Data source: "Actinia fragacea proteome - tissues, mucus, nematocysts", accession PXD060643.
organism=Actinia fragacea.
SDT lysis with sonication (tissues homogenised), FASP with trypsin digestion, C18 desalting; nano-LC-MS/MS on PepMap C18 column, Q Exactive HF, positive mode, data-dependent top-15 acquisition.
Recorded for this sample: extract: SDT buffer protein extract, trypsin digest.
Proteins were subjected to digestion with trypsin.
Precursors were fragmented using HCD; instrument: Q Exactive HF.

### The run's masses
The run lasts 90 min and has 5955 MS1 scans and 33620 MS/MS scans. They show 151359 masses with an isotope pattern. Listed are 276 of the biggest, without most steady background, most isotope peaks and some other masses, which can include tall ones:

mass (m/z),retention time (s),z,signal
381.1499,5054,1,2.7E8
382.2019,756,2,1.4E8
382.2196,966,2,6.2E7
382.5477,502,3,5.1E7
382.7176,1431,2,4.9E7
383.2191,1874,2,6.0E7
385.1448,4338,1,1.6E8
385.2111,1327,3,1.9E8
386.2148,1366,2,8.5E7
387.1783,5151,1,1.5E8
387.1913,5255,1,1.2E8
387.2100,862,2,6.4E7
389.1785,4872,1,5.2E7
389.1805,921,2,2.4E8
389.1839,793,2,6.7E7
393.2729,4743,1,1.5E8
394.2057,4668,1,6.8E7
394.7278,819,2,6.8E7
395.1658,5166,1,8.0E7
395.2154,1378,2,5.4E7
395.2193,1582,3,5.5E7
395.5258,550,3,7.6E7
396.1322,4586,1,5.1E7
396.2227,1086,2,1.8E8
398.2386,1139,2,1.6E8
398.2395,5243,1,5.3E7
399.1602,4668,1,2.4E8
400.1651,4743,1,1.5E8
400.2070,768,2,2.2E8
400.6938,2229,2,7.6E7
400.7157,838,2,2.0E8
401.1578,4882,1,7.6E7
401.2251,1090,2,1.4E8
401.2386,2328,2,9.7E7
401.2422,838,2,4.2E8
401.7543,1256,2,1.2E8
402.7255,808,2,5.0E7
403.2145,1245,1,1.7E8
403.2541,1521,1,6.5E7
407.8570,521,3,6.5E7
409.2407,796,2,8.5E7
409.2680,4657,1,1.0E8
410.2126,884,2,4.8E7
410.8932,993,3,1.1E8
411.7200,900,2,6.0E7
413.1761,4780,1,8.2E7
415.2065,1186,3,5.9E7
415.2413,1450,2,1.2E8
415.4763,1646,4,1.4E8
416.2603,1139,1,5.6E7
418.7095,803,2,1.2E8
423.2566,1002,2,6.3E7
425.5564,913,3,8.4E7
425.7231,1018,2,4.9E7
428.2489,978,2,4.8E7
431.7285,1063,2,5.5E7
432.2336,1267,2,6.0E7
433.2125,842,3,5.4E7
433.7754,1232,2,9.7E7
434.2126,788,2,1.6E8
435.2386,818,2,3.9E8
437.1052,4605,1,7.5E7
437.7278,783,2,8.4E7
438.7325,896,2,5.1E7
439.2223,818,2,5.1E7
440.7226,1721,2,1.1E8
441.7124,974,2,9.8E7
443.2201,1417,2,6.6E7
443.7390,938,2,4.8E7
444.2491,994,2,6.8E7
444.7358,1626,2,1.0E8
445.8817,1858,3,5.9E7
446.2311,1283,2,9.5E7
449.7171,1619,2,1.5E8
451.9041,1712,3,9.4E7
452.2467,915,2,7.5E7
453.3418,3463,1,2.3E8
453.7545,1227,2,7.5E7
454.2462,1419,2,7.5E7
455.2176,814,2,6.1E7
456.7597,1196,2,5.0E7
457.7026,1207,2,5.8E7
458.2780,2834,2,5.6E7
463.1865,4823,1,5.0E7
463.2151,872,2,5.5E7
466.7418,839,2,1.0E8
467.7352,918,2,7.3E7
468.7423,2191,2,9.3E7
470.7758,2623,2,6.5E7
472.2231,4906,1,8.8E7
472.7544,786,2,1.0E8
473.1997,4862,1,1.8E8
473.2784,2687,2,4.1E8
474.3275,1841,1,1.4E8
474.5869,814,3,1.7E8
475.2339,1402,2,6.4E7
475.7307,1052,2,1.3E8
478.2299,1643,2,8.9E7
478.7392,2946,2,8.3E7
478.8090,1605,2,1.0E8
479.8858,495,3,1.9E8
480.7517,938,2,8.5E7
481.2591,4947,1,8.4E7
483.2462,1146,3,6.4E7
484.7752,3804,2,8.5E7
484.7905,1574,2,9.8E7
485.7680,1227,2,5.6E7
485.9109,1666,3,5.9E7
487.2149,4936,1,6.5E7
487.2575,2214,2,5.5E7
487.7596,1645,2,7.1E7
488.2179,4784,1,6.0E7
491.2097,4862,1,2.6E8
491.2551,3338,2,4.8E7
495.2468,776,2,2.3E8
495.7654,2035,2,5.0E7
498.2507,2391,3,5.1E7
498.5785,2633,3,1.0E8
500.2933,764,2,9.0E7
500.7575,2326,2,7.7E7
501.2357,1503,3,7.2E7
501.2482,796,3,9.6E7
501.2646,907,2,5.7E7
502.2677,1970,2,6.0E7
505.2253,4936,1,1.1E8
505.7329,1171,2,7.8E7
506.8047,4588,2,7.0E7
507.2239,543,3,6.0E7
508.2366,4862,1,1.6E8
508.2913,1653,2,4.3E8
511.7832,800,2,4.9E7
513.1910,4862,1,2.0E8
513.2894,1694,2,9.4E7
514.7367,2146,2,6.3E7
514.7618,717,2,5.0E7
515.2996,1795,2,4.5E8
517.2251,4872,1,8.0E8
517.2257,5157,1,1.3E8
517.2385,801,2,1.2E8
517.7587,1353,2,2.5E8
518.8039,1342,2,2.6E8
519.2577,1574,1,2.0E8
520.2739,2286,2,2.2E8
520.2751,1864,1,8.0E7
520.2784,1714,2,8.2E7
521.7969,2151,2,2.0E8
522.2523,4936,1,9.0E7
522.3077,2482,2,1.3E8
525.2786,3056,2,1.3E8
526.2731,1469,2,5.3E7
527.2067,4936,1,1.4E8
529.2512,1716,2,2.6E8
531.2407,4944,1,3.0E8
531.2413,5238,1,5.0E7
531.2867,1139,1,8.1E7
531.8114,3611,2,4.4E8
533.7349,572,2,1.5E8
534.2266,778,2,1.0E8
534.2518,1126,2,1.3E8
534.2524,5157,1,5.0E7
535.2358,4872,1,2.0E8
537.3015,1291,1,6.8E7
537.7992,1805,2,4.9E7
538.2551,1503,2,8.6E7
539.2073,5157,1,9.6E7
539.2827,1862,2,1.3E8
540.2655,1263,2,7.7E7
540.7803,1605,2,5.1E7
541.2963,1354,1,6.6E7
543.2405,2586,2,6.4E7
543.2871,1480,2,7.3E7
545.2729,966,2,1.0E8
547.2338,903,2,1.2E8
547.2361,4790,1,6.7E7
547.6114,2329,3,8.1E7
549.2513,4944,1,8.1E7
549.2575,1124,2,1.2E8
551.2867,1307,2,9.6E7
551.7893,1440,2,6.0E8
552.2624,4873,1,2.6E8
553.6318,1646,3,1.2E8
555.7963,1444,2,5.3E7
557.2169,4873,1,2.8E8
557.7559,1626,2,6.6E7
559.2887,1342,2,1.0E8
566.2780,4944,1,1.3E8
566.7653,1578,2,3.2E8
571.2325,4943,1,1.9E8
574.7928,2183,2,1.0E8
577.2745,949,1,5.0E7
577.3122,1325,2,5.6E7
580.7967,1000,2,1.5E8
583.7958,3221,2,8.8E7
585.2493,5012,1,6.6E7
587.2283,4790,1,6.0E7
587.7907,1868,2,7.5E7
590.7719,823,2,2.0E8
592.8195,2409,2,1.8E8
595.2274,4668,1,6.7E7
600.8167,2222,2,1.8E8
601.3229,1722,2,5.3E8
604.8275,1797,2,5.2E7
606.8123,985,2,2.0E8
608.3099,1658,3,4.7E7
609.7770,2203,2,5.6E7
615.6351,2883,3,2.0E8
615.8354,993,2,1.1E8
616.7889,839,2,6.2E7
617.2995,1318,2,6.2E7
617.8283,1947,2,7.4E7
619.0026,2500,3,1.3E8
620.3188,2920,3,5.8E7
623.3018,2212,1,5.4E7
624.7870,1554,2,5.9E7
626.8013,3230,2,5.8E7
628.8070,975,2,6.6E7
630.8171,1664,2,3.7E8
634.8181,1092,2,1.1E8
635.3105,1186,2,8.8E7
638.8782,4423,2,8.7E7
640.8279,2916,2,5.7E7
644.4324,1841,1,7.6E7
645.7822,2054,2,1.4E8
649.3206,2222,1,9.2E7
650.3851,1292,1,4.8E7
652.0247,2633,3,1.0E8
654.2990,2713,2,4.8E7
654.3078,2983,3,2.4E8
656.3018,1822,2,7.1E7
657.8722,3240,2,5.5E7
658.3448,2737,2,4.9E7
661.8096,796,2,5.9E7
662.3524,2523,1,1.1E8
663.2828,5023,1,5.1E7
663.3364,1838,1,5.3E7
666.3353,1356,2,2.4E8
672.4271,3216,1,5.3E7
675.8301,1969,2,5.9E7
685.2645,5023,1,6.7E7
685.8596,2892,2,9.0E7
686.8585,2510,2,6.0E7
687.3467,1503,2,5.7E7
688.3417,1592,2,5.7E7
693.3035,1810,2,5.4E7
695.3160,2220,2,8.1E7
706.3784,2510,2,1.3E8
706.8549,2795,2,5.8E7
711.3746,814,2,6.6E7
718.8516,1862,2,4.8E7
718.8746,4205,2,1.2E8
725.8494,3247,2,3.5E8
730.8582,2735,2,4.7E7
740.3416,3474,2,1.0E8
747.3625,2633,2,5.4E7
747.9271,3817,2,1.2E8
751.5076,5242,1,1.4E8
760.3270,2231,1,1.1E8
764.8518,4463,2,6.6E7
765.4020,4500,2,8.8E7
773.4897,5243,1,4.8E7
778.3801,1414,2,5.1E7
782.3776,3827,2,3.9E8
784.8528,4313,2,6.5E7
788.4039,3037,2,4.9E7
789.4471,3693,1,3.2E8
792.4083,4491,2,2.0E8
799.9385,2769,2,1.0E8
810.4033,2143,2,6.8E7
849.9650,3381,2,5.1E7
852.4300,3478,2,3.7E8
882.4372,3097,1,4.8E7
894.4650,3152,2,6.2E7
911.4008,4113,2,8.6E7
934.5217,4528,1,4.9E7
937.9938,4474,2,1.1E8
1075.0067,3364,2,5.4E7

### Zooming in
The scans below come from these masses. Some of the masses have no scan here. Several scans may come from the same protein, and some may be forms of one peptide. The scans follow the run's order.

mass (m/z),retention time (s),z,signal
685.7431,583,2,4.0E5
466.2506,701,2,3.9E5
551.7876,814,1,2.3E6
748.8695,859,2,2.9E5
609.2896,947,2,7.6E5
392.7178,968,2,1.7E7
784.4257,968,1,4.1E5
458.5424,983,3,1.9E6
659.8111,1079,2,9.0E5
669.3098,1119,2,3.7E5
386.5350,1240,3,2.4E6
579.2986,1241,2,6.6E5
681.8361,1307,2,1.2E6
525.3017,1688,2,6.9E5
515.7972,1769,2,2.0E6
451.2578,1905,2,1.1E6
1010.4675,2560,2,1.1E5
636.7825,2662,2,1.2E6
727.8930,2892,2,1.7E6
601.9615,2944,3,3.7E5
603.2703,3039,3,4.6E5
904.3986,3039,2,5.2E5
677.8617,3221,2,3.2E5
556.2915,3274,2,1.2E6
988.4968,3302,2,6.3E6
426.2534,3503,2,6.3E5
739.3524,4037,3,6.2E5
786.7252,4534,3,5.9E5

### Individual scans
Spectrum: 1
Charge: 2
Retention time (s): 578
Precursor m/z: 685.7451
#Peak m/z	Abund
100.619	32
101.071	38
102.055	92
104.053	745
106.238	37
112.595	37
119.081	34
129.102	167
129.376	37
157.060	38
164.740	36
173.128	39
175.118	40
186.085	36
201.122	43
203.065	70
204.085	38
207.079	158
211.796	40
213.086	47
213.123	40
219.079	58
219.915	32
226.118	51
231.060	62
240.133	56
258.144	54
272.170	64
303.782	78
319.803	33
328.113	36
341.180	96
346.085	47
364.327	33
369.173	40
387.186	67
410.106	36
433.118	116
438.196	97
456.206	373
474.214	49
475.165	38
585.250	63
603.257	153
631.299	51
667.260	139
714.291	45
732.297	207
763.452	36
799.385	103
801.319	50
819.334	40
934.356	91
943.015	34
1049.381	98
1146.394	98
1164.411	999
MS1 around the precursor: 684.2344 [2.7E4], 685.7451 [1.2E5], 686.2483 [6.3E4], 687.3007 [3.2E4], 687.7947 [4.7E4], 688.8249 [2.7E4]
Rank 1: KEESEESDDDMG
Match probability: 99%
Not ruled out: n/a
From: Large ribosomal subunit protein P2 (LOC116290375, A0A6P8HDX6, Actinia tenebrosa)
Annotation: 207.079 = y2, 258.144 = b2, 387.186 = b3, 474.214 = b4, 603.257 = b5, 732.297 = b6, 819.334 = b7, 934.356 = b8, 1049.381 = b9, 1164.411 = b10, 240.133 = b2-H2O, 369.173 = b3-H2O, 456.206 = b4-H2O, 585.250 = b5-H2O, 714.291 = b6-H2O, 801.319 = b7-H2O, 1146.394 = b10-H2O, 203.065 = int SD, 231.060 = int DD, 346.085 = int DDD, 433.118 = int SDDD, 475.165 = int EESE, 102.055 = E immonium, 104.053 = M immonium

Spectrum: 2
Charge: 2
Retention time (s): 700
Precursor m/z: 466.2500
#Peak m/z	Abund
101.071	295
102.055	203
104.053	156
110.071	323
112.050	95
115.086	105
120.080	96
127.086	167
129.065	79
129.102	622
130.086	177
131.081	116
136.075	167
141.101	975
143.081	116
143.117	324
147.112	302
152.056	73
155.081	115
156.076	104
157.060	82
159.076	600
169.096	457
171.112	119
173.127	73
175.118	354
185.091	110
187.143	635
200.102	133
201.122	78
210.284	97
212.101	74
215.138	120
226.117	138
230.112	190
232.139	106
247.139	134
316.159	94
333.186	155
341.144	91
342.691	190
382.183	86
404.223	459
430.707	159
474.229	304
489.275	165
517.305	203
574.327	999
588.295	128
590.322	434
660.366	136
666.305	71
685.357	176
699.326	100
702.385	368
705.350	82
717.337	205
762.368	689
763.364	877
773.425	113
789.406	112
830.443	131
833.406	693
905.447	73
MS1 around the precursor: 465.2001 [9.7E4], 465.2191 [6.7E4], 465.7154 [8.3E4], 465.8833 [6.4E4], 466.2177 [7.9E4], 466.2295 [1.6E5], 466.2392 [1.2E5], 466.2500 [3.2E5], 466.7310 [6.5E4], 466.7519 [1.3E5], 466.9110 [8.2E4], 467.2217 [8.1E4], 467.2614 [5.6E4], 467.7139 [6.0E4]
Rank 1: TGAQGIATGR
Match probability: 99%
Not ruled out: n/a
From: Probable aminopeptidase NPEPL1 (LOC116306163, A0A6P8IY42, Actinia tenebrosa)
Annotation: 175.118 = y1, 232.139 = y2, 333.186 = y3, 404.223 = y4, 517.305 = y5, 574.327 = y6, 702.385 = y7, 773.425 = y8, 830.443 = y9, 159.076 = b2, 230.112 = b3, 316.159 = y3-NH3, 685.357 = y7-NH3, 342.691 = y7-H2O++, 212.101 = b3-H2O, 341.144 = b4-NH3, 131.081 = a2, 101.071 = Q immonium

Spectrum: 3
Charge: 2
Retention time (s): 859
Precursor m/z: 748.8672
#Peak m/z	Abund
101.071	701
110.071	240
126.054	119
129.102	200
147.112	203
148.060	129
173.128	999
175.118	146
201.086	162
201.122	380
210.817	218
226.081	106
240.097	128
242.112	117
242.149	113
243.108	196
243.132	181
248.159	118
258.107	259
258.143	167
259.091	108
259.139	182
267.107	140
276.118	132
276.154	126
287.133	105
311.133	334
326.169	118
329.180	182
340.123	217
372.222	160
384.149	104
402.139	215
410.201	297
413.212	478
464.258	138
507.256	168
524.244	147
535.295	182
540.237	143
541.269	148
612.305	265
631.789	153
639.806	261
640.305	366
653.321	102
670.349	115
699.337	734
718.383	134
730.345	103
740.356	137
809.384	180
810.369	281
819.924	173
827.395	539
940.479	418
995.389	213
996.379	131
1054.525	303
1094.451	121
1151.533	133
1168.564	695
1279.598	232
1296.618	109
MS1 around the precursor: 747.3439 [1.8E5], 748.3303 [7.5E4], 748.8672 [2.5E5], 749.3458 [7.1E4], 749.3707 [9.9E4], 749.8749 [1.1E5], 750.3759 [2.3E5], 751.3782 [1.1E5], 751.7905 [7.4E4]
Rank 1: SLQNNLQSAQHEK
Match probability: 90%
Not ruled out: n/a
From: Very long-chain specific acyl-CoA dehydrogenase, mitochondrial (LOC116295518, A0A6P8HV19, Actinia tenebrosa)
Annotation: 147.112 = y1, 276.154 = y2, 413.212 = y3, 541.269 = y4, 612.305 = y5, 699.337 = y6, 827.395 = y7, 940.479 = y8, 1054.525 = y9, 1168.564 = y10, 1296.618 = y11, 201.122 = b2, 329.180 = b3, 670.349 = b6, 129.102 = y1-H2O, 258.143 = y2-H2O, 524.244 = y4-NH3, 809.384 = y7-H2O, 810.369 = y7-NH3, 1151.533 = y10-NH3, 1279.598 = y11-NH3, 639.806 = y11-H2O++, 640.305 = y11-NH3++, 540.237 = b5-NH3, 653.321 = b6-NH3, 173.128 = a2, 740.356 = precursor-NH3++, 242.149 = int LQ, 243.108 = int QN, 267.107 = int HE, 287.133 = int QSA, 101.071 = Q immonium, 110.071 = H immonium

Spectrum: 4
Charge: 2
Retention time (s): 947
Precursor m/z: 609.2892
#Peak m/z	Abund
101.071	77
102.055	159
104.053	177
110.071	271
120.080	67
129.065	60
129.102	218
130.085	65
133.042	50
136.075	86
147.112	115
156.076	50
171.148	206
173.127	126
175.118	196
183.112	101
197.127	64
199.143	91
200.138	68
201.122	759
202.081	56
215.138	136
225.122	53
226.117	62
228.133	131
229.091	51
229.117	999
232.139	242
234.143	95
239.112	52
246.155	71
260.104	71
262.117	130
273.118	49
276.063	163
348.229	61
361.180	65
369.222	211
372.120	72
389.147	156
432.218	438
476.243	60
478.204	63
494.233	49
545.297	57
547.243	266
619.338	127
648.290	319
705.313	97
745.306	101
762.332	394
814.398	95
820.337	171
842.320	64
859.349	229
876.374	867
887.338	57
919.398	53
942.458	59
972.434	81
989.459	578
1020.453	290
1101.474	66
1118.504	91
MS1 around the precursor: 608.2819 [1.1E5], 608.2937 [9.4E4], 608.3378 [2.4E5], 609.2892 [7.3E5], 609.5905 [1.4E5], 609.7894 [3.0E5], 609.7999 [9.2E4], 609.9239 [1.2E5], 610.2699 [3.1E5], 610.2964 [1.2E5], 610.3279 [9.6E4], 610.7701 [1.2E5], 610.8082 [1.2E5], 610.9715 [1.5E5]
Rank 1: VEINNTDAEGR
Match probability: 99%
Not ruled out: n/a
From: Probable aminopeptidase NPEPL1 (LOC116306163, A0A6P8IY42, Actinia tenebrosa)
Annotation: 175.118 = y1, 232.139 = y2, 361.180 = y3, 432.218 = y4, 547.243 = y5, 648.290 = y6, 762.332 = y7, 876.374 = y8, 989.459 = y9, 1118.504 = y10, 229.117 = b2, 745.306 = y7-NH3, 859.349 = y8-NH3, 972.434 = y9-NH3, 1101.474 = y10-NH3, 201.122 = a2, 200.138 = int IN-CO, 228.133 = int IN, 229.091 = int NN, 102.055 = E immonium

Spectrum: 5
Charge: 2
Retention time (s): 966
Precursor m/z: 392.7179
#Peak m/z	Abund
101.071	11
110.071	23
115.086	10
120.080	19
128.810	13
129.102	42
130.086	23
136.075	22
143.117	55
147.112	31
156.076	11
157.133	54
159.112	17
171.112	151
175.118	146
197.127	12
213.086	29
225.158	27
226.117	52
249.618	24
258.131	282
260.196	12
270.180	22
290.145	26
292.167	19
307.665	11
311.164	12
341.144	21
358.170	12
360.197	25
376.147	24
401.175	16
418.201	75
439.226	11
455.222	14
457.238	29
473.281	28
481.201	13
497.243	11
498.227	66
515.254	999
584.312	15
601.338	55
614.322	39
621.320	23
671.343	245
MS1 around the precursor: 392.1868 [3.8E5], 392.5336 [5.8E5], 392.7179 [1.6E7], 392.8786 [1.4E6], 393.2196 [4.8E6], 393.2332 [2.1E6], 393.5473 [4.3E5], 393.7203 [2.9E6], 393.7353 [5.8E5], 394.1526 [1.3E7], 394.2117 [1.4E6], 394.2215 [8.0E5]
Rank 1: LGVPQDR
Match probability: 99%
Not ruled out: n/a
From: L-dopachrome isomerase (LOC116288847, A0A6P8HG44, Actinia tenebrosa)
Annotation: 175.118 = y1, 290.145 = y2, 418.201 = y3, 515.254 = y4, 258.131 = y4++, 614.322 = y5, 307.665 = y5++, 671.343 = y6, 171.112 = b2, 270.180 = b3, 401.175 = y3-NH3, 497.243 = y4-H2O, 498.227 = y4-NH3, 249.618 = y4-NH3++, 143.117 = a2, 197.127 = int VP, 226.117 = int PQ, 341.144 = int PQD, 101.071 = Q immonium

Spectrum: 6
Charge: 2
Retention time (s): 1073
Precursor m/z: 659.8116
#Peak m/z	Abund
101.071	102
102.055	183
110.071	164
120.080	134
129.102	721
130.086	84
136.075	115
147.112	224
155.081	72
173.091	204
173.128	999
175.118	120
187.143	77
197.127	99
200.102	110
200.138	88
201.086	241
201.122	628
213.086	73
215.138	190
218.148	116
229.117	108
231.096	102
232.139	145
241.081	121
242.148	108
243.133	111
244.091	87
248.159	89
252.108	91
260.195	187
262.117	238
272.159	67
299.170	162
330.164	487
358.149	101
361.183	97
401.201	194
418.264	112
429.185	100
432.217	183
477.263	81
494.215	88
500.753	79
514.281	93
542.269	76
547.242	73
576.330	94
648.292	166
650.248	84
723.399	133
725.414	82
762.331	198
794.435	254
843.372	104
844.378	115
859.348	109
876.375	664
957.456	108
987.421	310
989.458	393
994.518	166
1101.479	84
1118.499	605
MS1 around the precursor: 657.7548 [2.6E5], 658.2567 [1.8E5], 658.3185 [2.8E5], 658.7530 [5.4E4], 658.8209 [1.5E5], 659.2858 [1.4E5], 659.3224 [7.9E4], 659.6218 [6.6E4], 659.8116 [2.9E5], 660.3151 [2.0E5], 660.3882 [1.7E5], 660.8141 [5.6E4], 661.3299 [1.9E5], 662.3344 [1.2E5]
Against scan 4, this peptide measures about 101.04 Da heavier. Recurring here: scan 4's y3, y4, y5, y6, y7, y8, y9 and y10. Moved by the same mass: that scan's b2 to 330.164 (b3 here).
Rank 1: TVEINNTDAEGR
Match probability: 99%
Not ruled out: n/a
From: Probable aminopeptidase NPEPL1 (LOC116306163, A0A6P8IY42, Actinia tenebrosa)
Annotation: 175.118 = y1, 232.139 = y2, 361.183 = y3, 432.217 = y4, 547.242 = y5, 648.292 = y6, 762.331 = y7, 876.375 = y8, 989.458 = y9, 1118.499 = y10, 201.122 = b2, 330.164 = b3, 859.348 = y8-NH3, 1101.479 = y10-NH3, 173.128 = a2, 173.091 = int AE-CO, 201.086 = int AE, 215.138 = int EI-CO, 229.117 = int VE, 243.133 = int EI, 102.055 = E immonium

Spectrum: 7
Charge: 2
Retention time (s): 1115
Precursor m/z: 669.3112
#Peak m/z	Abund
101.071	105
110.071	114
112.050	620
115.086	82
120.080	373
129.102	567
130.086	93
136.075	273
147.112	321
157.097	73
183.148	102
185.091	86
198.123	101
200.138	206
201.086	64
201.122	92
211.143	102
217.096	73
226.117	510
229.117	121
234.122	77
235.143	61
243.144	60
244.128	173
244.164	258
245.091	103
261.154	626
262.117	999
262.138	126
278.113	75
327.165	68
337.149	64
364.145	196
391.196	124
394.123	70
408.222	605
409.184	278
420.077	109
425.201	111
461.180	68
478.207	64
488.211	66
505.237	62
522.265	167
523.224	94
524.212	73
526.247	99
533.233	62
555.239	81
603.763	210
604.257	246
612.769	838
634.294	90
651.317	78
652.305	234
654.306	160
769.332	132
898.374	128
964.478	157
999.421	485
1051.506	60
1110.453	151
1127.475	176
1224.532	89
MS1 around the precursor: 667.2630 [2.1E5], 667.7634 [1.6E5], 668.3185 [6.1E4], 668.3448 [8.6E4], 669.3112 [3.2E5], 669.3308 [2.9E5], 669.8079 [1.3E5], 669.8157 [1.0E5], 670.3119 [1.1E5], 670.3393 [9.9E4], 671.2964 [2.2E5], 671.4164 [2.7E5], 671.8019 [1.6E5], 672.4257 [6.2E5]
Rank 1: IPQTEDGATYDK
Match probability: 99%
Not ruled out: n/a
From: 10-formyltetrahydrofolate dehydrogenase (LOC116305890, A0A6P8IXC6, Actinia tenebrosa)
Annotation: 147.112 = y1, 262.138 = y2, 425.201 = y3, 526.247 = y4, 654.306 = y6, 769.332 = y7, 898.374 = y8, 999.421 = y9, 1127.475 = y10, 1224.532 = y11, 612.769 = y11++, 211.143 = b2, 129.102 = y1-H2O, 130.086 = y1-NH3, 244.128 = y2-H2O, 1110.453 = y10-NH3, 555.239 = y10-H2O++, 603.763 = y11-H2O++, 604.257 = y11-NH3++, 183.148 = a2, 327.165 = int PQT, 101.071 = Q immonium, 136.075 = Y immonium

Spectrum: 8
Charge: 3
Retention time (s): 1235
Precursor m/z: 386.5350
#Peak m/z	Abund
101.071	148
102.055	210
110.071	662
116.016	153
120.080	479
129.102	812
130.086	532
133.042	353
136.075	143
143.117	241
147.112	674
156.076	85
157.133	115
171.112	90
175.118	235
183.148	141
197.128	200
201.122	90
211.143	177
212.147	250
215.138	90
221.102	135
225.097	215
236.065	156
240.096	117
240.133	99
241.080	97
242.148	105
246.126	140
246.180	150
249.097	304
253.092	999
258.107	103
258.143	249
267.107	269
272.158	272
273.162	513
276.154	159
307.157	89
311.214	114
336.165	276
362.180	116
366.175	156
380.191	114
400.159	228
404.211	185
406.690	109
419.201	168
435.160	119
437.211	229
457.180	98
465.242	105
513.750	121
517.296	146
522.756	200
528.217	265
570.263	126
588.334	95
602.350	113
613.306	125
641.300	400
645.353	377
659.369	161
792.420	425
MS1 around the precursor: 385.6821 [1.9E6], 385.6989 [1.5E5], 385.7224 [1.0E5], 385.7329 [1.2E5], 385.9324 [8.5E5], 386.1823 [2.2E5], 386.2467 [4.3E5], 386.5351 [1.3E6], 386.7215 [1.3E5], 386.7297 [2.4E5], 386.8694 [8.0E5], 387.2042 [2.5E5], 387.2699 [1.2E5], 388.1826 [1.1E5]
Rank 1: IDHFGAIQEK
Match probability: 99%
Not ruled out: n/a
From: Very long-chain specific acyl-CoA dehydrogenase, mitochondrial (LOC116295518, A0A6P8HV19, Actinia tenebrosa)
Annotation: 147.112 = y1, 276.154 = y2, 404.211 = y3, 517.296 = y4, 588.334 = y5, 645.353 = y6, 792.420 = y7, 465.242 = y8++, 522.756 = y9++, 366.175 = b3, 570.263 = b5, 641.300 = b6, 129.102 = y1-H2O, 130.086 = y1-NH3, 258.143 = y2-H2O, 513.750 = y9-H2O++, 201.122 = a2, 613.306 = a6, 242.148 = int GAI, 400.159 = int DHF, 457.180 = int DHFG, 101.071 = Q immonium, 102.055 = E immonium, 110.071 = H immonium, 120.080 = F immonium

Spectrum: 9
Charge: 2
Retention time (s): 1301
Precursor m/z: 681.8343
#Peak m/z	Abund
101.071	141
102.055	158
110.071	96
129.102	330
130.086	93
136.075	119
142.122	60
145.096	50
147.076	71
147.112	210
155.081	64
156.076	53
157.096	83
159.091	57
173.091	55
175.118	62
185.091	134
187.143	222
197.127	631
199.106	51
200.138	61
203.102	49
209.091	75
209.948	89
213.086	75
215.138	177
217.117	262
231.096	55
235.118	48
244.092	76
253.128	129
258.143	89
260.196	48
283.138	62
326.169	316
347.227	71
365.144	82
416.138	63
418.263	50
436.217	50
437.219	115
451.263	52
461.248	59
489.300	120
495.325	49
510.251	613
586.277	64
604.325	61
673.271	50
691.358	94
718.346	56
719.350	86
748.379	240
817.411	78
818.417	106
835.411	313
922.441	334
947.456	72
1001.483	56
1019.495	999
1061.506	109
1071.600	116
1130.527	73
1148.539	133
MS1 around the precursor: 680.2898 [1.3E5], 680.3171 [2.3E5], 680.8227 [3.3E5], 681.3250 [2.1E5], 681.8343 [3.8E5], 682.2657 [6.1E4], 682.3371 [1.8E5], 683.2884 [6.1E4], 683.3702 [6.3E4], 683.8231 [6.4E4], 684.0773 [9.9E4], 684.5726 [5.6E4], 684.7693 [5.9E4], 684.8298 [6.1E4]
Rank 1: LTEPSSGSDAASIK
Match probability: 90%
Not ruled out: n/a
From: Very long-chain specific acyl-CoA dehydrogenase, mitochondrial (LOC116295518, A0A6P8HV19, Actinia tenebrosa)
Annotation: 147.112 = y1, 260.196 = y2, 347.227 = y3, 418.263 = y4, 489.300 = y5, 604.325 = y6, 691.358 = y7, 748.379 = y8, 835.411 = y9, 922.441 = y10, 1019.495 = y11, 510.251 = y11++, 1148.539 = y12, 215.138 = b2, 129.102 = y1-H2O, 130.086 = y1-NH3, 1001.483 = y11-H2O, 1130.527 = y12-H2O, 197.127 = b2-H2O, 326.169 = b3-H2O, 187.143 = a2, 157.096 = int PS-CO, 185.091 = int PS, 203.102 = int TE-CO, 213.086 = int TE-H2O, 231.096 = int TE, 102.055 = E immonium

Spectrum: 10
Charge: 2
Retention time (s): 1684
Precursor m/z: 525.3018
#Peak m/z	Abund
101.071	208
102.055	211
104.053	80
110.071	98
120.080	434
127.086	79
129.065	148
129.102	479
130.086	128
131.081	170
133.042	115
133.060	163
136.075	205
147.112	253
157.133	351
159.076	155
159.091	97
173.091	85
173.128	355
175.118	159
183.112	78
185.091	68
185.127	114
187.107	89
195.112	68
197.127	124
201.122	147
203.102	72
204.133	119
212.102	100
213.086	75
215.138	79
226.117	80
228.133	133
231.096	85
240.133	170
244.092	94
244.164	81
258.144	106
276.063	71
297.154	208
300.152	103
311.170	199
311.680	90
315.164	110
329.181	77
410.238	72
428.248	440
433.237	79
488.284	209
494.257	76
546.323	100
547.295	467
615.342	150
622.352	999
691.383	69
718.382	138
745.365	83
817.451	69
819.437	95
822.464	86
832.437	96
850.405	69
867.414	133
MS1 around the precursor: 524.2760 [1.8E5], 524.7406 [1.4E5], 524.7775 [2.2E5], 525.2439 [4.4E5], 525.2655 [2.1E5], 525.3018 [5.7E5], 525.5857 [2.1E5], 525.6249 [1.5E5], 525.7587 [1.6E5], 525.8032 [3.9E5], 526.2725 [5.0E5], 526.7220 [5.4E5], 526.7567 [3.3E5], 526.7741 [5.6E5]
Rank 1: GAVSLPPPPSK
Match probability: 99%
Not ruled out: n/a
From: PTB domain-containing engulfment adapter protein 1-like (LOC116295483, A0A6P8HV28, Actinia tenebrosa)
Annotation: 147.112 = y1, 311.680 = y6++, 822.464 = y8, 129.065 = b2, 228.133 = b3, 315.164 = b4, 428.248 = b5, 622.352 = b7, 129.102 = y1-H2O, 130.086 = y1-NH3, 297.154 = b4-H2O, 410.238 = b5-H2O, 101.071 = a2, 240.133 = int AVS-H2O, 258.144 = int AVS

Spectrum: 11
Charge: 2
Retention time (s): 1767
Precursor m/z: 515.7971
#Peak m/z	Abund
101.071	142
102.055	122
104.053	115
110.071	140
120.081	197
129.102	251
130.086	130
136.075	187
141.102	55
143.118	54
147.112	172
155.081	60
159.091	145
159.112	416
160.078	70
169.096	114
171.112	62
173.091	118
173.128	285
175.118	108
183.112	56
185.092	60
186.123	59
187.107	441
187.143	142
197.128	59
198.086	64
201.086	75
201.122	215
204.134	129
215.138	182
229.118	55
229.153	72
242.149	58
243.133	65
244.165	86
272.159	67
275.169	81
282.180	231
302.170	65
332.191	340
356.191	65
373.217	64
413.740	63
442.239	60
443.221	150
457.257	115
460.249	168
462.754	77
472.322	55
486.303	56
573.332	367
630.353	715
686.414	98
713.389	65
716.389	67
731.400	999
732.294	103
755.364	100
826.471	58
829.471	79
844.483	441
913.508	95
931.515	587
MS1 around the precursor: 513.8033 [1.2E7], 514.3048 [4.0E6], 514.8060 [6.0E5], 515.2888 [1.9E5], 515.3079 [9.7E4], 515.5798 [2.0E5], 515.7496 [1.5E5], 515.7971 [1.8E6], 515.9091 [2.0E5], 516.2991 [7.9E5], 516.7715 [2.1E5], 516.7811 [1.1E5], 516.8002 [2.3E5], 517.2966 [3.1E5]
Rank 1: VSLTGLQGAGK
Match probability: 99%
Not ruled out: n/a
From: Very long-chain specific acyl-CoA dehydrogenase, mitochondrial (LOC116295518, A0A6P8HV19, Actinia tenebrosa)
Annotation: 147.112 = y1, 204.134 = y2, 275.169 = y3, 332.191 = y4, 460.249 = y5, 573.332 = y6, 630.353 = y7, 731.400 = y8, 844.483 = y9, 931.515 = y10, 187.107 = b2, 129.102 = y1-H2O, 130.086 = y1-NH3, 186.123 = y2-H2O, 443.221 = y5-NH3, 713.389 = y8-H2O, 826.471 = y9-H2O, 413.740 = y9-H2O++, 913.508 = y10-H2O, 457.257 = y10-H2O++, 169.096 = b2-H2O, 282.180 = b3-H2O, 159.112 = a2, 143.118 = int GL-CO, 171.112 = int GL, 173.128 = int SL-CO, 183.112 = int SL-H2O, 187.143 = int LT-CO, 197.128 = int LT-H2O, 201.122 = int SL, 215.138 = int LT, 242.149 = int LQ, 272.159 = int LTG, 302.170 = int SLT, 356.191 = int GLQG, 101.071 = Q immonium

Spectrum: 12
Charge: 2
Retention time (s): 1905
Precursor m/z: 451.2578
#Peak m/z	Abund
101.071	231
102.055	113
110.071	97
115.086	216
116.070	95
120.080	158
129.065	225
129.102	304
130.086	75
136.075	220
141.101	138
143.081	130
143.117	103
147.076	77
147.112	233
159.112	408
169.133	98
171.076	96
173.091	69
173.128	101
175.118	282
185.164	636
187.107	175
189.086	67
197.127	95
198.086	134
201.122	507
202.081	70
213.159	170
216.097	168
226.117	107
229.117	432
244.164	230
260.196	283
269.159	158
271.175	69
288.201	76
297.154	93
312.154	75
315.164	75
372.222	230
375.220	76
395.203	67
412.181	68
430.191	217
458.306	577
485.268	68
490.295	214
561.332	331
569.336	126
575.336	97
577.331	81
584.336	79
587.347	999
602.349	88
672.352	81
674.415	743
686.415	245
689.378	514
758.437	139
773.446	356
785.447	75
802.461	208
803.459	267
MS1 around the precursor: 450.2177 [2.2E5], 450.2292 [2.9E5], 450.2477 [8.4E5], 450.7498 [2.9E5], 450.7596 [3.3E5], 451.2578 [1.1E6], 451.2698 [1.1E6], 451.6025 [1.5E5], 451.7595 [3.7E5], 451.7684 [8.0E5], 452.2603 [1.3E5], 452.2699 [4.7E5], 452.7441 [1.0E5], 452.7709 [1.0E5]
Rank 1: GASVEGILR
Match probability: 99%
Not ruled out: n/a
From: Very long-chain specific acyl-CoA dehydrogenase, mitochondrial (LOC116295518, A0A6P8HV19, Actinia tenebrosa)
Annotation: 175.118 = y1, 288.201 = y2, 458.306 = y4, 587.347 = y5, 686.415 = y6, 773.446 = y7, 129.065 = b2, 216.097 = b3, 315.164 = b4, 271.175 = y2-NH3, 569.336 = y5-H2O, 198.086 = b3-H2O, 297.154 = b4-H2O, 101.071 = a2, 102.055 = E immonium

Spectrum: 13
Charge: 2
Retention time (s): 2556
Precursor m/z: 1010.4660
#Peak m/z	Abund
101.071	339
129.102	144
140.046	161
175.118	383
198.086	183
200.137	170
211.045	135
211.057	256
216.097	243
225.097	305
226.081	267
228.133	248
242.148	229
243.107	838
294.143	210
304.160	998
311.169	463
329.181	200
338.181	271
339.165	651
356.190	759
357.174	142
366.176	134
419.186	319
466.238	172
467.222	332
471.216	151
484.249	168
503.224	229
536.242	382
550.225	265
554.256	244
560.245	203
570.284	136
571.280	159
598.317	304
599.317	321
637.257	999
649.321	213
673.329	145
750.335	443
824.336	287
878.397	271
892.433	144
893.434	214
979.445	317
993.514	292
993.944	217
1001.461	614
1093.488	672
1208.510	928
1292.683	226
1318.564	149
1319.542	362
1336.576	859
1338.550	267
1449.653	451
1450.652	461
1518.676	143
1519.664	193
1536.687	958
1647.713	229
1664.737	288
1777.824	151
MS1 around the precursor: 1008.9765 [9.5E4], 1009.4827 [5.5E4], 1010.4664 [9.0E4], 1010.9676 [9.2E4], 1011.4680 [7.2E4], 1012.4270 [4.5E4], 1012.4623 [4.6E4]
Rank 1: QNLQSLQDNTQLSMDER
Match probability: 99%
Not ruled out: n/a
From: Very long-chain specific acyl-CoA dehydrogenase, mitochondrial (LOC116295518, A0A6P8HV19, Actinia tenebrosa)
Annotation: 175.118 = y1, 304.160 = y2, 419.186 = y3, 550.225 = y4, 637.257 = y5, 750.335 = y6, 878.397 = y7, 979.445 = y8, 1093.488 = y9, 1208.510 = y10, 1336.576 = y11, 1449.653 = y12, 1536.687 = y13, 1664.737 = y14, 1777.824 = y15, 243.107 = b2, 356.190 = b3, 484.249 = b4, 571.280 = b5, 1318.564 = y11-H2O, 1319.542 = y11-NH3, 1518.676 = y13-H2O, 1519.664 = y13-NH3, 1647.713 = y14-NH3, 225.097 = b2-H2O, 226.081 = b2-NH3, 338.181 = b3-H2O, 339.165 = b3-NH3, 466.238 = b4-H2O, 467.222 = b4-NH3, 554.256 = b5-NH3, 101.071 = a1, 1001.461 = precursor-H2O++, 198.086 = int QS-H2O, 200.137 = int NL-CO, 216.097 = int QS, 228.133 = int NL, 242.148 = int LQ, 311.169 = int LQS-H2O, 329.181 = int LQS, 357.174 = int LQD, 471.216 = int LQDN, 1450.652 = y12 M+1

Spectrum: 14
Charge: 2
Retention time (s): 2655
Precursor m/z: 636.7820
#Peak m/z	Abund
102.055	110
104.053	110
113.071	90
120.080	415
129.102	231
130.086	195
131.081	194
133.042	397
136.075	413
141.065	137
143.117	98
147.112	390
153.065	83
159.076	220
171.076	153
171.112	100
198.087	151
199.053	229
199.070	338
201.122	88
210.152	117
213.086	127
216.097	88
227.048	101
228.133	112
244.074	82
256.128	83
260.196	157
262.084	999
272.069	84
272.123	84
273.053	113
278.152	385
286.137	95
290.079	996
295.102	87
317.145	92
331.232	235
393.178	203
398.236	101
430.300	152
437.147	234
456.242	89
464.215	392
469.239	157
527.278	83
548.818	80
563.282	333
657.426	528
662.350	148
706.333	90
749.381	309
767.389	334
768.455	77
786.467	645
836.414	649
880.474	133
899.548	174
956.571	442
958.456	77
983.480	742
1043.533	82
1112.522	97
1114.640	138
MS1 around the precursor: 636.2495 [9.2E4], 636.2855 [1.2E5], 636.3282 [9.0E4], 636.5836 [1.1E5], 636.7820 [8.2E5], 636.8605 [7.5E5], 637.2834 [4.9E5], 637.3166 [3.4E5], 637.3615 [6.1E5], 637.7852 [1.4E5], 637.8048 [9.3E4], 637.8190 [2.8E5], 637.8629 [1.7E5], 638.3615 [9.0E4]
Rank 1: C[Carbamidomethyl]EFSSVVADMK
Match probability: 99%
Not ruled out: n/a
From: Probable aminopeptidase NPEPL1 (LOC116306163, A0A6P8IY42, Actinia tenebrosa)
Annotation: 147.112 = y1, 278.152 = y2, 393.178 = y3, 464.215 = y4, 563.282 = y5, 662.350 = y6, 749.381 = y7, 836.414 = y8, 983.480 = y9, 1112.522 = y10, 290.079 = b2, 437.147 = b3, 129.102 = y1-H2O, 130.086 = y1-NH3, 272.069 = b2-H2O, 133.042 = a1, 262.084 = a2, 143.117 = int VA-CO, 171.112 = int VA, 286.137 = int VAD, 102.055 = E immonium, 104.053 = M immonium, 120.080 = F immonium

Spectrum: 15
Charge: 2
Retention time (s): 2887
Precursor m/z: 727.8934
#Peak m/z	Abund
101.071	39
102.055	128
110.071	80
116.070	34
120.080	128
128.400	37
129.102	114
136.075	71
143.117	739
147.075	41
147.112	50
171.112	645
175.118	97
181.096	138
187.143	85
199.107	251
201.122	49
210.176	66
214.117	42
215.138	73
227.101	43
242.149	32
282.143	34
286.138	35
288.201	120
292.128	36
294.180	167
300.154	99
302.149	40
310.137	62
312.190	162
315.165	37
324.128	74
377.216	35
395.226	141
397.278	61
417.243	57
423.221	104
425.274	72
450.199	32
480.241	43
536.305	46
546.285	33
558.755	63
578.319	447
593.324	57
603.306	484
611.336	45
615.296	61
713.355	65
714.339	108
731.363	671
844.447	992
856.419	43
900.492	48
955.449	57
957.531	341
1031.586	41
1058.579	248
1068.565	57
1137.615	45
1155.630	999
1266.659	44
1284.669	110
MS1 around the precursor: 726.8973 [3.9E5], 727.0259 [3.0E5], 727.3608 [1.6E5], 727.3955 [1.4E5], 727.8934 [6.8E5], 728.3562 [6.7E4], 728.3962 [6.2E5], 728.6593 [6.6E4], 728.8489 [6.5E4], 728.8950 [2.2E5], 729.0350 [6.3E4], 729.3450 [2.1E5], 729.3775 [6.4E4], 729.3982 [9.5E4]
Rank 1: GIEPTIIQGEELR
Match probability: 99%
Not ruled out: n/a
From: Probable aminopeptidase NPEPL1 (LOC116306163, A0A6P8IY42, Actinia tenebrosa)
Annotation: 175.118 = y1, 288.201 = y2, 417.243 = y3, 546.285 = y4, 603.306 = y5, 731.363 = y6, 844.447 = y7, 957.531 = y8, 1058.579 = y9, 1155.630 = y10, 578.319 = y10++, 1284.669 = y11, 171.112 = b2, 300.154 = b3, 611.336 = b6, 713.355 = y6-H2O, 714.339 = y6-NH3, 1137.615 = y10-H2O, 1266.659 = y11-H2O, 282.143 = b3-H2O, 480.241 = b5-H2O, 593.324 = b6-H2O, 143.117 = a2, 181.096 = int PT-H2O, 187.143 = int TI-CO, 199.107 = int PT, 215.138 = int TI, 227.101 = int EP, 242.149 = int IQ, 294.180 = int PTI-H2O, 312.190 = int PTI, 425.274 = int PTII, 101.071 = Q immonium, 102.055 = E immonium

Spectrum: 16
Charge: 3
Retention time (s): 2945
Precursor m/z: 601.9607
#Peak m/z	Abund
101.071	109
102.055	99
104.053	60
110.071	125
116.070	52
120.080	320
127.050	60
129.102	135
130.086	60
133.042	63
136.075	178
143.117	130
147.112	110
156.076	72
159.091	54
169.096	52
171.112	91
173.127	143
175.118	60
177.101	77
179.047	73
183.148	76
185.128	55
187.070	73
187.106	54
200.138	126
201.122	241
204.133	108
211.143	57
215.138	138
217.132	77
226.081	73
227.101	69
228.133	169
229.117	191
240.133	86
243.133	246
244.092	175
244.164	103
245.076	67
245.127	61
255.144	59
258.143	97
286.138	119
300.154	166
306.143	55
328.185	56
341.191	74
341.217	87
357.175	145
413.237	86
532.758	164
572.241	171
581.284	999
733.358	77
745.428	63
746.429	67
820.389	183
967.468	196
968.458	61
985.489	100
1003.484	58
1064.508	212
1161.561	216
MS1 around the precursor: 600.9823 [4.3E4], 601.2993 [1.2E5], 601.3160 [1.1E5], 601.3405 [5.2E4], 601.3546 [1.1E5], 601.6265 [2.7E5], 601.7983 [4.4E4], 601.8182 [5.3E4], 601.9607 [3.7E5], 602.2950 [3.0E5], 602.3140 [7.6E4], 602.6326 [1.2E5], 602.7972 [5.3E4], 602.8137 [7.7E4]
Rank 1: GDIENLPPFSGSFTHGK isolated at M+1
Match probability: 98%
Not ruled out: n/a
From: MYCBP-associated protein-like (LOC116305013, A0A6P8IXC9, Actinia tenebrosa)
Annotation: 147.112 = y1, 204.133 = y2, 341.191 = y3, 733.358 = y7, 820.389 = y8, 1064.508 = y10, 532.758 = y10++, 1161.561 = y11, 581.284 = y11++, 286.138 = b3, 129.102 = y1-H2O, 130.086 = y1-NH3, 187.106 = y2-NH3, 258.143 = a3, 357.175 = int IEN, 102.055 = E immonium, 110.071 = H immonium, 120.080 = F immonium

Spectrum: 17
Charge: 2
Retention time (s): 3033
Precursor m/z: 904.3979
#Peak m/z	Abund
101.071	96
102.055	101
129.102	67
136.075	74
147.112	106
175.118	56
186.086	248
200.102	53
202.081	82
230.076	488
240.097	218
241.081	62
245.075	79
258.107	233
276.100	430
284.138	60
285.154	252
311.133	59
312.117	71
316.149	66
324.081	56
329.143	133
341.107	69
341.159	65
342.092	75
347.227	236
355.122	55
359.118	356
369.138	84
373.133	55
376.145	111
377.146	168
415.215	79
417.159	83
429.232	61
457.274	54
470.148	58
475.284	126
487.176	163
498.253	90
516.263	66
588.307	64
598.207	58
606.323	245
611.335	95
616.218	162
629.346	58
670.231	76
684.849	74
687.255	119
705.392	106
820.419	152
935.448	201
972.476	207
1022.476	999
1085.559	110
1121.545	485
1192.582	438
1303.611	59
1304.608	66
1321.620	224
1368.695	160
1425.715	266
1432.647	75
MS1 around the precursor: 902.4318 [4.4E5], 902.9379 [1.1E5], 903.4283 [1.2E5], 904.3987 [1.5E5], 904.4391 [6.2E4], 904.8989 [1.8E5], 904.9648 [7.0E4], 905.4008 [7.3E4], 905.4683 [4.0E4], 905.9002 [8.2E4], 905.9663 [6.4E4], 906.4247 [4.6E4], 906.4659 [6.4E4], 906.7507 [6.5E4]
Rank 1: NDEQEAVSDDVMQSLK
Match probability: 99%
Not ruled out: n/a
From: Very long-chain specific acyl-CoA dehydrogenase, mitochondrial (LOC116295518, A0A6P8HV19, Actinia tenebrosa)
Annotation: 147.112 = y1, 347.227 = y3, 475.284 = y4, 606.323 = y5, 705.392 = y6, 820.419 = y7, 935.448 = y8, 1022.476 = y9, 1121.545 = y10, 1192.582 = y11, 1321.620 = y12, 230.076 = b2, 359.118 = b3, 487.176 = b4, 616.218 = b5, 687.255 = b6, 129.102 = y1-H2O, 457.274 = y4-H2O, 1303.611 = y12-H2O, 1304.608 = y12-NH3, 1432.647 = y13-NH3, 341.107 = b3-H2O, 342.092 = b3-NH3, 470.148 = b4-NH3, 598.207 = b5-H2O, 670.231 = b6-NH3, 202.081 = a2, 240.097 = int EQ-H2O, 245.075 = int DE, 258.107 = int EQ, 311.133 = int QEA-H2O, 329.143 = int QEA, 355.122 = int DEQ-H2O, 373.133 = int DEQ, 417.159 = int VSDD, 101.071 = Q immonium, 102.055 = E immonium
Further peaks fit a co-eluting peptide: ANVVGPWIQQQGENLR/2 at m/z 904.97, with 175.118 = y1, 186.086 = b2, 285.154 = b3, 588.307 = y5, 972.476 = y8, 1085.559 = y9, 1368.695 = y11, 1425.715 = y12

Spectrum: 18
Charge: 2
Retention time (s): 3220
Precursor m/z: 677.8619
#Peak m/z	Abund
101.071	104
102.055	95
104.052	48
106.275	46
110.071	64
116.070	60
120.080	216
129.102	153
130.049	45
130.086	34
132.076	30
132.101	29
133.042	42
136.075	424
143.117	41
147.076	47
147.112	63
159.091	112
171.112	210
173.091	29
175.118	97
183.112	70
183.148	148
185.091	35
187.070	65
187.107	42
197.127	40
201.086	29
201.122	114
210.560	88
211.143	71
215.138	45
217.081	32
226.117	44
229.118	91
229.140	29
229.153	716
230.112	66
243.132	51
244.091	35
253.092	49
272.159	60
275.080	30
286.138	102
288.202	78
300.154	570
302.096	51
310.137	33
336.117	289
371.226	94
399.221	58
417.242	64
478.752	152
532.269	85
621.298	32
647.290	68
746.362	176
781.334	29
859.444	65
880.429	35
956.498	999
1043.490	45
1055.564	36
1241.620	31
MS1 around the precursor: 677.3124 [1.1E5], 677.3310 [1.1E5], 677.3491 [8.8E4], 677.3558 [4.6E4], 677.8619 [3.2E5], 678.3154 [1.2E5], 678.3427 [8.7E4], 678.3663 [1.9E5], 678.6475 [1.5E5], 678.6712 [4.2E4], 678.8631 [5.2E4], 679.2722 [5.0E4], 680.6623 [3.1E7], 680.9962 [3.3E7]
Rank 1: LGEVPIVDDELR
Match probability: 99%
Not ruled out: n/a
From: Coatomer subunit beta (LOC116298079, A0A6P8IBR2, Actinia tenebrosa)
Annotation: 175.118 = y1, 288.202 = y2, 417.242 = y3, 532.269 = y4, 647.290 = y5, 746.362 = y6, 859.444 = y7, 956.498 = y8, 478.752 = y8++, 1055.564 = y9, 1241.620 = y11, 171.112 = b2, 300.154 = b3, 399.221 = b4, 143.117 = a2, 272.159 = a3, 371.226 = a4, 286.138 = int GEV, 102.055 = E immonium

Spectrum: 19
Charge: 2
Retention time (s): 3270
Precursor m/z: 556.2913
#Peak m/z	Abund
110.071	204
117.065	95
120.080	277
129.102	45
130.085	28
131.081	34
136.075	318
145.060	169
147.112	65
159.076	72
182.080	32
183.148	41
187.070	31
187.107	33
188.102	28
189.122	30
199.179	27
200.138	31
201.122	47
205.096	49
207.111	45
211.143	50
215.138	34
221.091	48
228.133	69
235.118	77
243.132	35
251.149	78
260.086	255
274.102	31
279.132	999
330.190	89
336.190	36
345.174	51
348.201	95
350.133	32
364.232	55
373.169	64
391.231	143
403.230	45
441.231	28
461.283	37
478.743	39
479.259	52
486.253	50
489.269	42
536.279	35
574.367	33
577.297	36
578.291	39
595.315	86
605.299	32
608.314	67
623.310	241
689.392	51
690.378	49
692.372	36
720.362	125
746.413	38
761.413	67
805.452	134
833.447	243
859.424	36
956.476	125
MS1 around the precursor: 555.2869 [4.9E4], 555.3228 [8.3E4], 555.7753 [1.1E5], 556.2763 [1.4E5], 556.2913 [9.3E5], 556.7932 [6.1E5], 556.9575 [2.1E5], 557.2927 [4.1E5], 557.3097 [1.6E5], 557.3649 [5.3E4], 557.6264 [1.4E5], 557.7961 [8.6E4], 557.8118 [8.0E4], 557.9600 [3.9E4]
Rank 1: SGDLLHPLPY
Match probability: 99%
Not ruled out: n/a
From: Probable aminopeptidase NPEPL1 (LOC116306163, A0A6P8IY42, Actinia tenebrosa)
Annotation: 182.080 = y1, 279.132 = y2, 489.269 = y4, 145.060 = b2, 260.086 = b3, 373.169 = b4, 486.253 = b5, 623.310 = b6, 720.362 = b7, 833.447 = b8, 605.299 = b6-H2O, 117.065 = a2, 345.174 = a4, 595.315 = a6, 692.372 = a7, 805.452 = a8, 183.148 = int PL-CO, 211.143 = int PL, 235.118 = int HP, 251.149 = int LH, 348.201 = int LHP, 364.232 = int LLH, 461.283 = int LLHP, 479.259 = int DLLH, 110.071 = H immonium, 136.075 = Y immonium

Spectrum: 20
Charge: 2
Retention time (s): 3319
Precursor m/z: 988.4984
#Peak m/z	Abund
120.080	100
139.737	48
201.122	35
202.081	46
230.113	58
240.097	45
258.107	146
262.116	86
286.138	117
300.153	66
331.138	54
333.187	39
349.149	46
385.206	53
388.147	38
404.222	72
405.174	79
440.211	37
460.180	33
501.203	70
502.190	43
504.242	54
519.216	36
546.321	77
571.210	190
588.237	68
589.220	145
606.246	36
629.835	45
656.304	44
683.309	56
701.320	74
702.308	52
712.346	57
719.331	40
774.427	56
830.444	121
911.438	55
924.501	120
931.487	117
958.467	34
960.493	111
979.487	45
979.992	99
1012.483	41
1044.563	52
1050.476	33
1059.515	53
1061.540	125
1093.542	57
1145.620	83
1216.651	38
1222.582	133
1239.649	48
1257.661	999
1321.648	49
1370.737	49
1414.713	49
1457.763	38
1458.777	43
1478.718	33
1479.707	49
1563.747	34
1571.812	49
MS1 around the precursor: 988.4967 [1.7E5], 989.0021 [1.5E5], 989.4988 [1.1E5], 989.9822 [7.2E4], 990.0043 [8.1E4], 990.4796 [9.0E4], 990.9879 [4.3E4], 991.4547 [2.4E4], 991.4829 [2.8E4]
Relative to scan 2, this peptide measures about 1044.50 Da heavier. Recurring here: scan 2's y3, y4 and y9.
Rank 1: ADVVLDM[Oxidation]ATLTGAQGIATGR
Match probability: 90%
Not ruled out: n/a
From: Probable aminopeptidase NPEPL1 (LOC116306163, A0A6P8IY42, Actinia tenebrosa)
Annotation: 333.187 = y3, 404.222 = y4, 830.444 = y9, 931.487 = y10, 1044.563 = y11, 1145.620 = y12, 1216.651 = y13, 1478.718 = y15, 286.138 = b3, 385.206 = b4, 1414.713 = y15-CH4SO, 979.992 = precursor-NH3++

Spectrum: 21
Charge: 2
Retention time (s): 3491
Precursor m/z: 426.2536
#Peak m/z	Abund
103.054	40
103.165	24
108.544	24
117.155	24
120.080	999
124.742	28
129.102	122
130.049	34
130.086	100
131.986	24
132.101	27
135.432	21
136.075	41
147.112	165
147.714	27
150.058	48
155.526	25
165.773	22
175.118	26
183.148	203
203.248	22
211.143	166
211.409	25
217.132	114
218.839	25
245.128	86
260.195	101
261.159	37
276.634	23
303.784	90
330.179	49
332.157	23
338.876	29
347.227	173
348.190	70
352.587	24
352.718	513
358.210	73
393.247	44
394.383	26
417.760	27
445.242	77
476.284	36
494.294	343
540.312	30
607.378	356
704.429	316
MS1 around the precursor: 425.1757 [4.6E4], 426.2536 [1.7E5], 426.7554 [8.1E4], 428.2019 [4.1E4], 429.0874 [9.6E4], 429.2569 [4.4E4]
Rank 1: FPLFSLK
Match probability: 99%
Not ruled out: n/a
From: Probable aminopeptidase NPEPL1 (LOC116306163, A0A6P8IY42, Actinia tenebrosa)
Annotation: 147.112 = y1, 260.195 = y2, 347.227 = y3, 494.294 = y4, 607.378 = y5, 704.429 = y6, 352.718 = y6++, 245.128 = b2, 358.210 = b3, 129.102 = y1-H2O, 130.086 = y1-NH3, 476.284 = y4-H2O, 217.132 = a2, 183.148 = int PL-CO, 211.143 = int PL, 261.159 = int LF, 330.179 = int LFS-H2O, 348.190 = int LFS, 445.242 = int PLFS, 120.080 = F immonium

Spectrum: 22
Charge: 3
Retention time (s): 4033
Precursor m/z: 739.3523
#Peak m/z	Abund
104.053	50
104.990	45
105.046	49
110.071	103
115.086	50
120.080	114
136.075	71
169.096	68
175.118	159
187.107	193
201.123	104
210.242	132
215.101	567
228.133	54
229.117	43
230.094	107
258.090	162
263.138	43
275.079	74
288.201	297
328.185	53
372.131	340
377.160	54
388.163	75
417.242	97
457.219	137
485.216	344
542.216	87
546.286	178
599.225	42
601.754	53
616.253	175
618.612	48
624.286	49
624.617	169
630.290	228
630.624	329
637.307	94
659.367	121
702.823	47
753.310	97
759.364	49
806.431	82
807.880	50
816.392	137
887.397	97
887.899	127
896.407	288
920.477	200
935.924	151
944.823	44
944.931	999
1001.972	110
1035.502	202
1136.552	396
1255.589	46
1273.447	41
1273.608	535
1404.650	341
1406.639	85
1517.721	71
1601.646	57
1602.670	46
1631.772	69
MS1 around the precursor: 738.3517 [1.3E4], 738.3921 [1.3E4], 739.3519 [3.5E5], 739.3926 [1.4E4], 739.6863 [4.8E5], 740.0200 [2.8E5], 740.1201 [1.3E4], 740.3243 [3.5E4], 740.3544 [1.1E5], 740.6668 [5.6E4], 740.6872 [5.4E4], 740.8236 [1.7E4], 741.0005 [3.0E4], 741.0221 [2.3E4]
Rank 1: VDIPC[Carbamidomethyl]NIMHTDNFLEEIR
Match probability: 99%
Not ruled out: n/a
From: Probable aminopeptidase NPEPL1 (LOC116306163, A0A6P8IY42, Actinia tenebrosa)
Annotation: 175.118 = y1, 288.201 = y2, 417.242 = y3, 546.286 = y4, 659.367 = y5, 806.431 = y6, 920.477 = y7, 1035.502 = y8, 1136.552 = y9, 1273.608 = y10, 637.307 = y10++, 1404.650 = y11, 702.823 = y11++, 1517.721 = y12, 759.364 = y12++, 1631.772 = y13, 816.392 = y13++, 896.407 = y14++, 944.931 = y15++, 630.290 = y15+++, 215.101 = b2, 328.185 = b3, 1255.589 = y10-H2O, 807.880 = y13-NH3++, 887.397 = y14-H2O++, 887.899 = y14-NH3++, 935.924 = y15-H2O++, 187.107 = a2, 201.123 = int DI-CO, 228.133 = int NI, 229.117 = int DI, 230.094 = int PC[Carbamidomethyl]-CO, 258.090 = int PC[Carbamidomethyl], 275.079 = int C[Carbamidomethyl]N, 372.131 = int PC[Carbamidomethyl]N, 388.163 = int C[Carbamidomethyl]NI, 485.216 = int IPC[Carbamidomethyl]N, 616.253 = int PC[Carbamidomethyl]NIM, 753.310 = int PC[Carbamidomethyl]NIMH, 104.053 = M immonium, 110.071 = H immonium, 120.080 = F immonium, 630.624 = y15+++ M+1

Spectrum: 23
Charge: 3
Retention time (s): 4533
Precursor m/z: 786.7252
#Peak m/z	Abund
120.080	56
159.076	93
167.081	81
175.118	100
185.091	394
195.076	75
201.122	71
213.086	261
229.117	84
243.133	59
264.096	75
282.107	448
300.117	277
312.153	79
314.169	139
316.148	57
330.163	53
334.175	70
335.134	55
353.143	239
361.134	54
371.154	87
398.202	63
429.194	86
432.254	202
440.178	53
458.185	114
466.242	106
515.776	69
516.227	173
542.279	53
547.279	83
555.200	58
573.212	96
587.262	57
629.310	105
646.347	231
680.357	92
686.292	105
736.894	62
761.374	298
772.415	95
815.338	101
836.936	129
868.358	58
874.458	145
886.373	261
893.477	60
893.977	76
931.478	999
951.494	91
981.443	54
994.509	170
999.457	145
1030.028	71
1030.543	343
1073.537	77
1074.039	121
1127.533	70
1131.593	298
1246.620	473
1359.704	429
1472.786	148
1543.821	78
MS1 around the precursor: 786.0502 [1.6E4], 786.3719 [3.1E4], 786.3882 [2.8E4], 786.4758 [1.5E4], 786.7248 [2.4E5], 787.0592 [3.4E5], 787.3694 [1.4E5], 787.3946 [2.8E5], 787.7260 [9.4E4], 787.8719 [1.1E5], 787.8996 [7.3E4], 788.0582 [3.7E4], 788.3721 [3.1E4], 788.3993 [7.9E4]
Rank 1: DPSASDIEAILDTVGIDVDKER
Match probability: 98%
Not ruled out: n/a
From: Large ribosomal subunit protein P2 (LOC116290375, A0A6P8HDX6, Actinia tenebrosa)
Annotation: 175.118 = y1, 432.254 = y3, 547.279 = y4, 646.347 = y5, 761.374 = y6, 874.458 = y7, 931.478 = y8, 466.242 = y8++, 1030.543 = y9, 515.776 = y9++, 1131.593 = y10, 1246.620 = y11, 1359.704 = y12, 680.357 = y12++, 1472.786 = y13, 736.894 = y13++, 1543.821 = y14, 772.415 = y14++, 836.936 = y15++, 893.477 = y16++, 994.509 = y18++, 1030.028 = y19++, 1073.537 = y20++, 213.086 = b2, 300.117 = b3, 371.154 = b4, 458.185 = b5, 573.212 = b6, 686.292 = b7, 815.338 = b8, 886.373 = b9, 999.457 = b10, 195.076 = b2-H2O, 282.107 = b3-H2O, 353.143 = b4-H2O, 440.178 = b5-H2O, 555.200 = b6-H2O, 868.358 = b9-H2O, 981.443 = b10-H2O, 185.091 = a2, 159.076 = int SA, 201.122 = int TV, 229.117 = int DI, 243.133 = int IE, 312.153 = int LDT-H2O, 314.169 = int IEA, 316.148 = int SDI, 330.163 = int LDT, 361.134 = int SASD, 429.194 = int DIEA, 893.977 = y16++ M+1, 1074.039 = y20++ M+1

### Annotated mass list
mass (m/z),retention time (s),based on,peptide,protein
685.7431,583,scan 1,KEESEESDDDMG,Large ribosomal subunit protein P2 (A0A6P8HDX6)
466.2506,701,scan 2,TGAQGIATGR,Probable aminopeptidase NPEPL1 (A0A6P8IY42)
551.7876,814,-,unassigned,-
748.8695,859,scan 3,SLQNNLQSAQHEK,"Very long-chain specific acyl-CoA dehydrogenase, mitochondrial (A0A6P8HV19)"
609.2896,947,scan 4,VEINNTDAEGR,Probable aminopeptidase NPEPL1 (A0A6P8IY42)
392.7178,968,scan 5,LGVPQDR,L-dopachrome isomerase (A0A6P8HG44)
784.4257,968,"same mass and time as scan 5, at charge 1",LGVPQDR,L-dopachrome isomerase (A0A6P8HG44)
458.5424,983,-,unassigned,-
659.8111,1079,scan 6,TVEINNTDAEGR,Probable aminopeptidase NPEPL1 (A0A6P8IY42)
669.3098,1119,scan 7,IPQTEDGATYDK,10-formyltetrahydrofolate dehydrogenase (A0A6P8IXC6)
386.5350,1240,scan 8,IDHFGAIQEK,"Very long-chain specific acyl-CoA dehydrogenase, mitochondrial (A0A6P8HV19)"
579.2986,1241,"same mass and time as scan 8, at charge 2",IDHFGAIQEK,"Very long-chain specific acyl-CoA dehydrogenase, mitochondrial (A0A6P8HV19)"
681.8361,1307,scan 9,LTEPSSGSDAASIK,"Very long-chain specific acyl-CoA dehydrogenase, mitochondrial (A0A6P8HV19)"
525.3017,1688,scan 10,GAVSLPPPPSK,PTB domain-containing engulfment adapter protein 1-like (A0A6P8HV28)
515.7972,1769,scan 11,VSLTGLQGAGK,"Very long-chain specific acyl-CoA dehydrogenase, mitochondrial (A0A6P8HV19)"
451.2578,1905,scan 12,GASVEGILR,"Very long-chain specific acyl-CoA dehydrogenase, mitochondrial (A0A6P8HV19)"
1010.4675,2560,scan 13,QNLQSLQDNTQLSMDER,"Very long-chain specific acyl-CoA dehydrogenase, mitochondrial (A0A6P8HV19)"
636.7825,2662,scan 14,C[Carbamidomethyl]EFSSVVADMK,Probable aminopeptidase NPEPL1 (A0A6P8IY42)
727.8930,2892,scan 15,GIEPTIIQGEELR,Probable aminopeptidase NPEPL1 (A0A6P8IY42)
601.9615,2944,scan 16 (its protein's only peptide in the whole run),GDIENLPPFSGSFTHGK isolated at M+1,MYCBP-associated protein-like (A0A6P8IXC9) (rests on one peptide)
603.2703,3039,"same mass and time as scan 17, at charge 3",NDEQEAVSDDVMQSLK,"Very long-chain specific acyl-CoA dehydrogenase, mitochondrial (A0A6P8HV19)"
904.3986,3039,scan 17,NDEQEAVSDDVMQSLK,"Very long-chain specific acyl-CoA dehydrogenase, mitochondrial (A0A6P8HV19)"
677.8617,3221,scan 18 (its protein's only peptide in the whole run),LGEVPIVDDELR,Coatomer subunit beta (A0A6P8IBR2) (rests on one peptide)
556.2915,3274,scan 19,SGDLLHPLPY,Probable aminopeptidase NPEPL1 (A0A6P8IY42)
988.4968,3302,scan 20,ADVVLDM[Oxidation]ATLTGAQGIATGR,Probable aminopeptidase NPEPL1 (A0A6P8IY42)
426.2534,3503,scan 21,FPLFSLK,Probable aminopeptidase NPEPL1 (A0A6P8IY42)
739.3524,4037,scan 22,VDIPC[Carbamidomethyl]NIMHTDNFLEEIR,Probable aminopeptidase NPEPL1 (A0A6P8IY42)
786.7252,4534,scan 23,DPSASDIEAILDTVGIDVDKER,Large ribosomal subunit protein P2 (A0A6P8HDX6)

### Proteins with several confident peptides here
- Scans 1 and 23: 2 peptides of Large ribosomal subunit protein P2 (LOC116290375, A0A6P8HDX6, Actinia tenebrosa). These scans cover residues 17-38 and 96-107 of its 112 residues.
- Scans 2, 4, 6, 14, 15, 19, 20, 21 and 22: 9 peptides of Probable aminopeptidase NPEPL1 (LOC116306163, A0A6P8IY42, Actinia tenebrosa). These scans cover residues 128-134, 179-196, 203-215, 329-340, 356-375, 398-407 and 414-424 of its 503 residues.
- Scans 3, 8, 9, 11, 12, 13 and 17: 7 peptides of Very long-chain specific acyl-CoA dehydrogenase, mitochondrial (LOC116295518, A0A6P8HV19, Actinia tenebrosa). These scans cover residues 104-119, 198-211, 355-364, 454-464, 525-533, 569-581 and 597-613 of its 635 residues.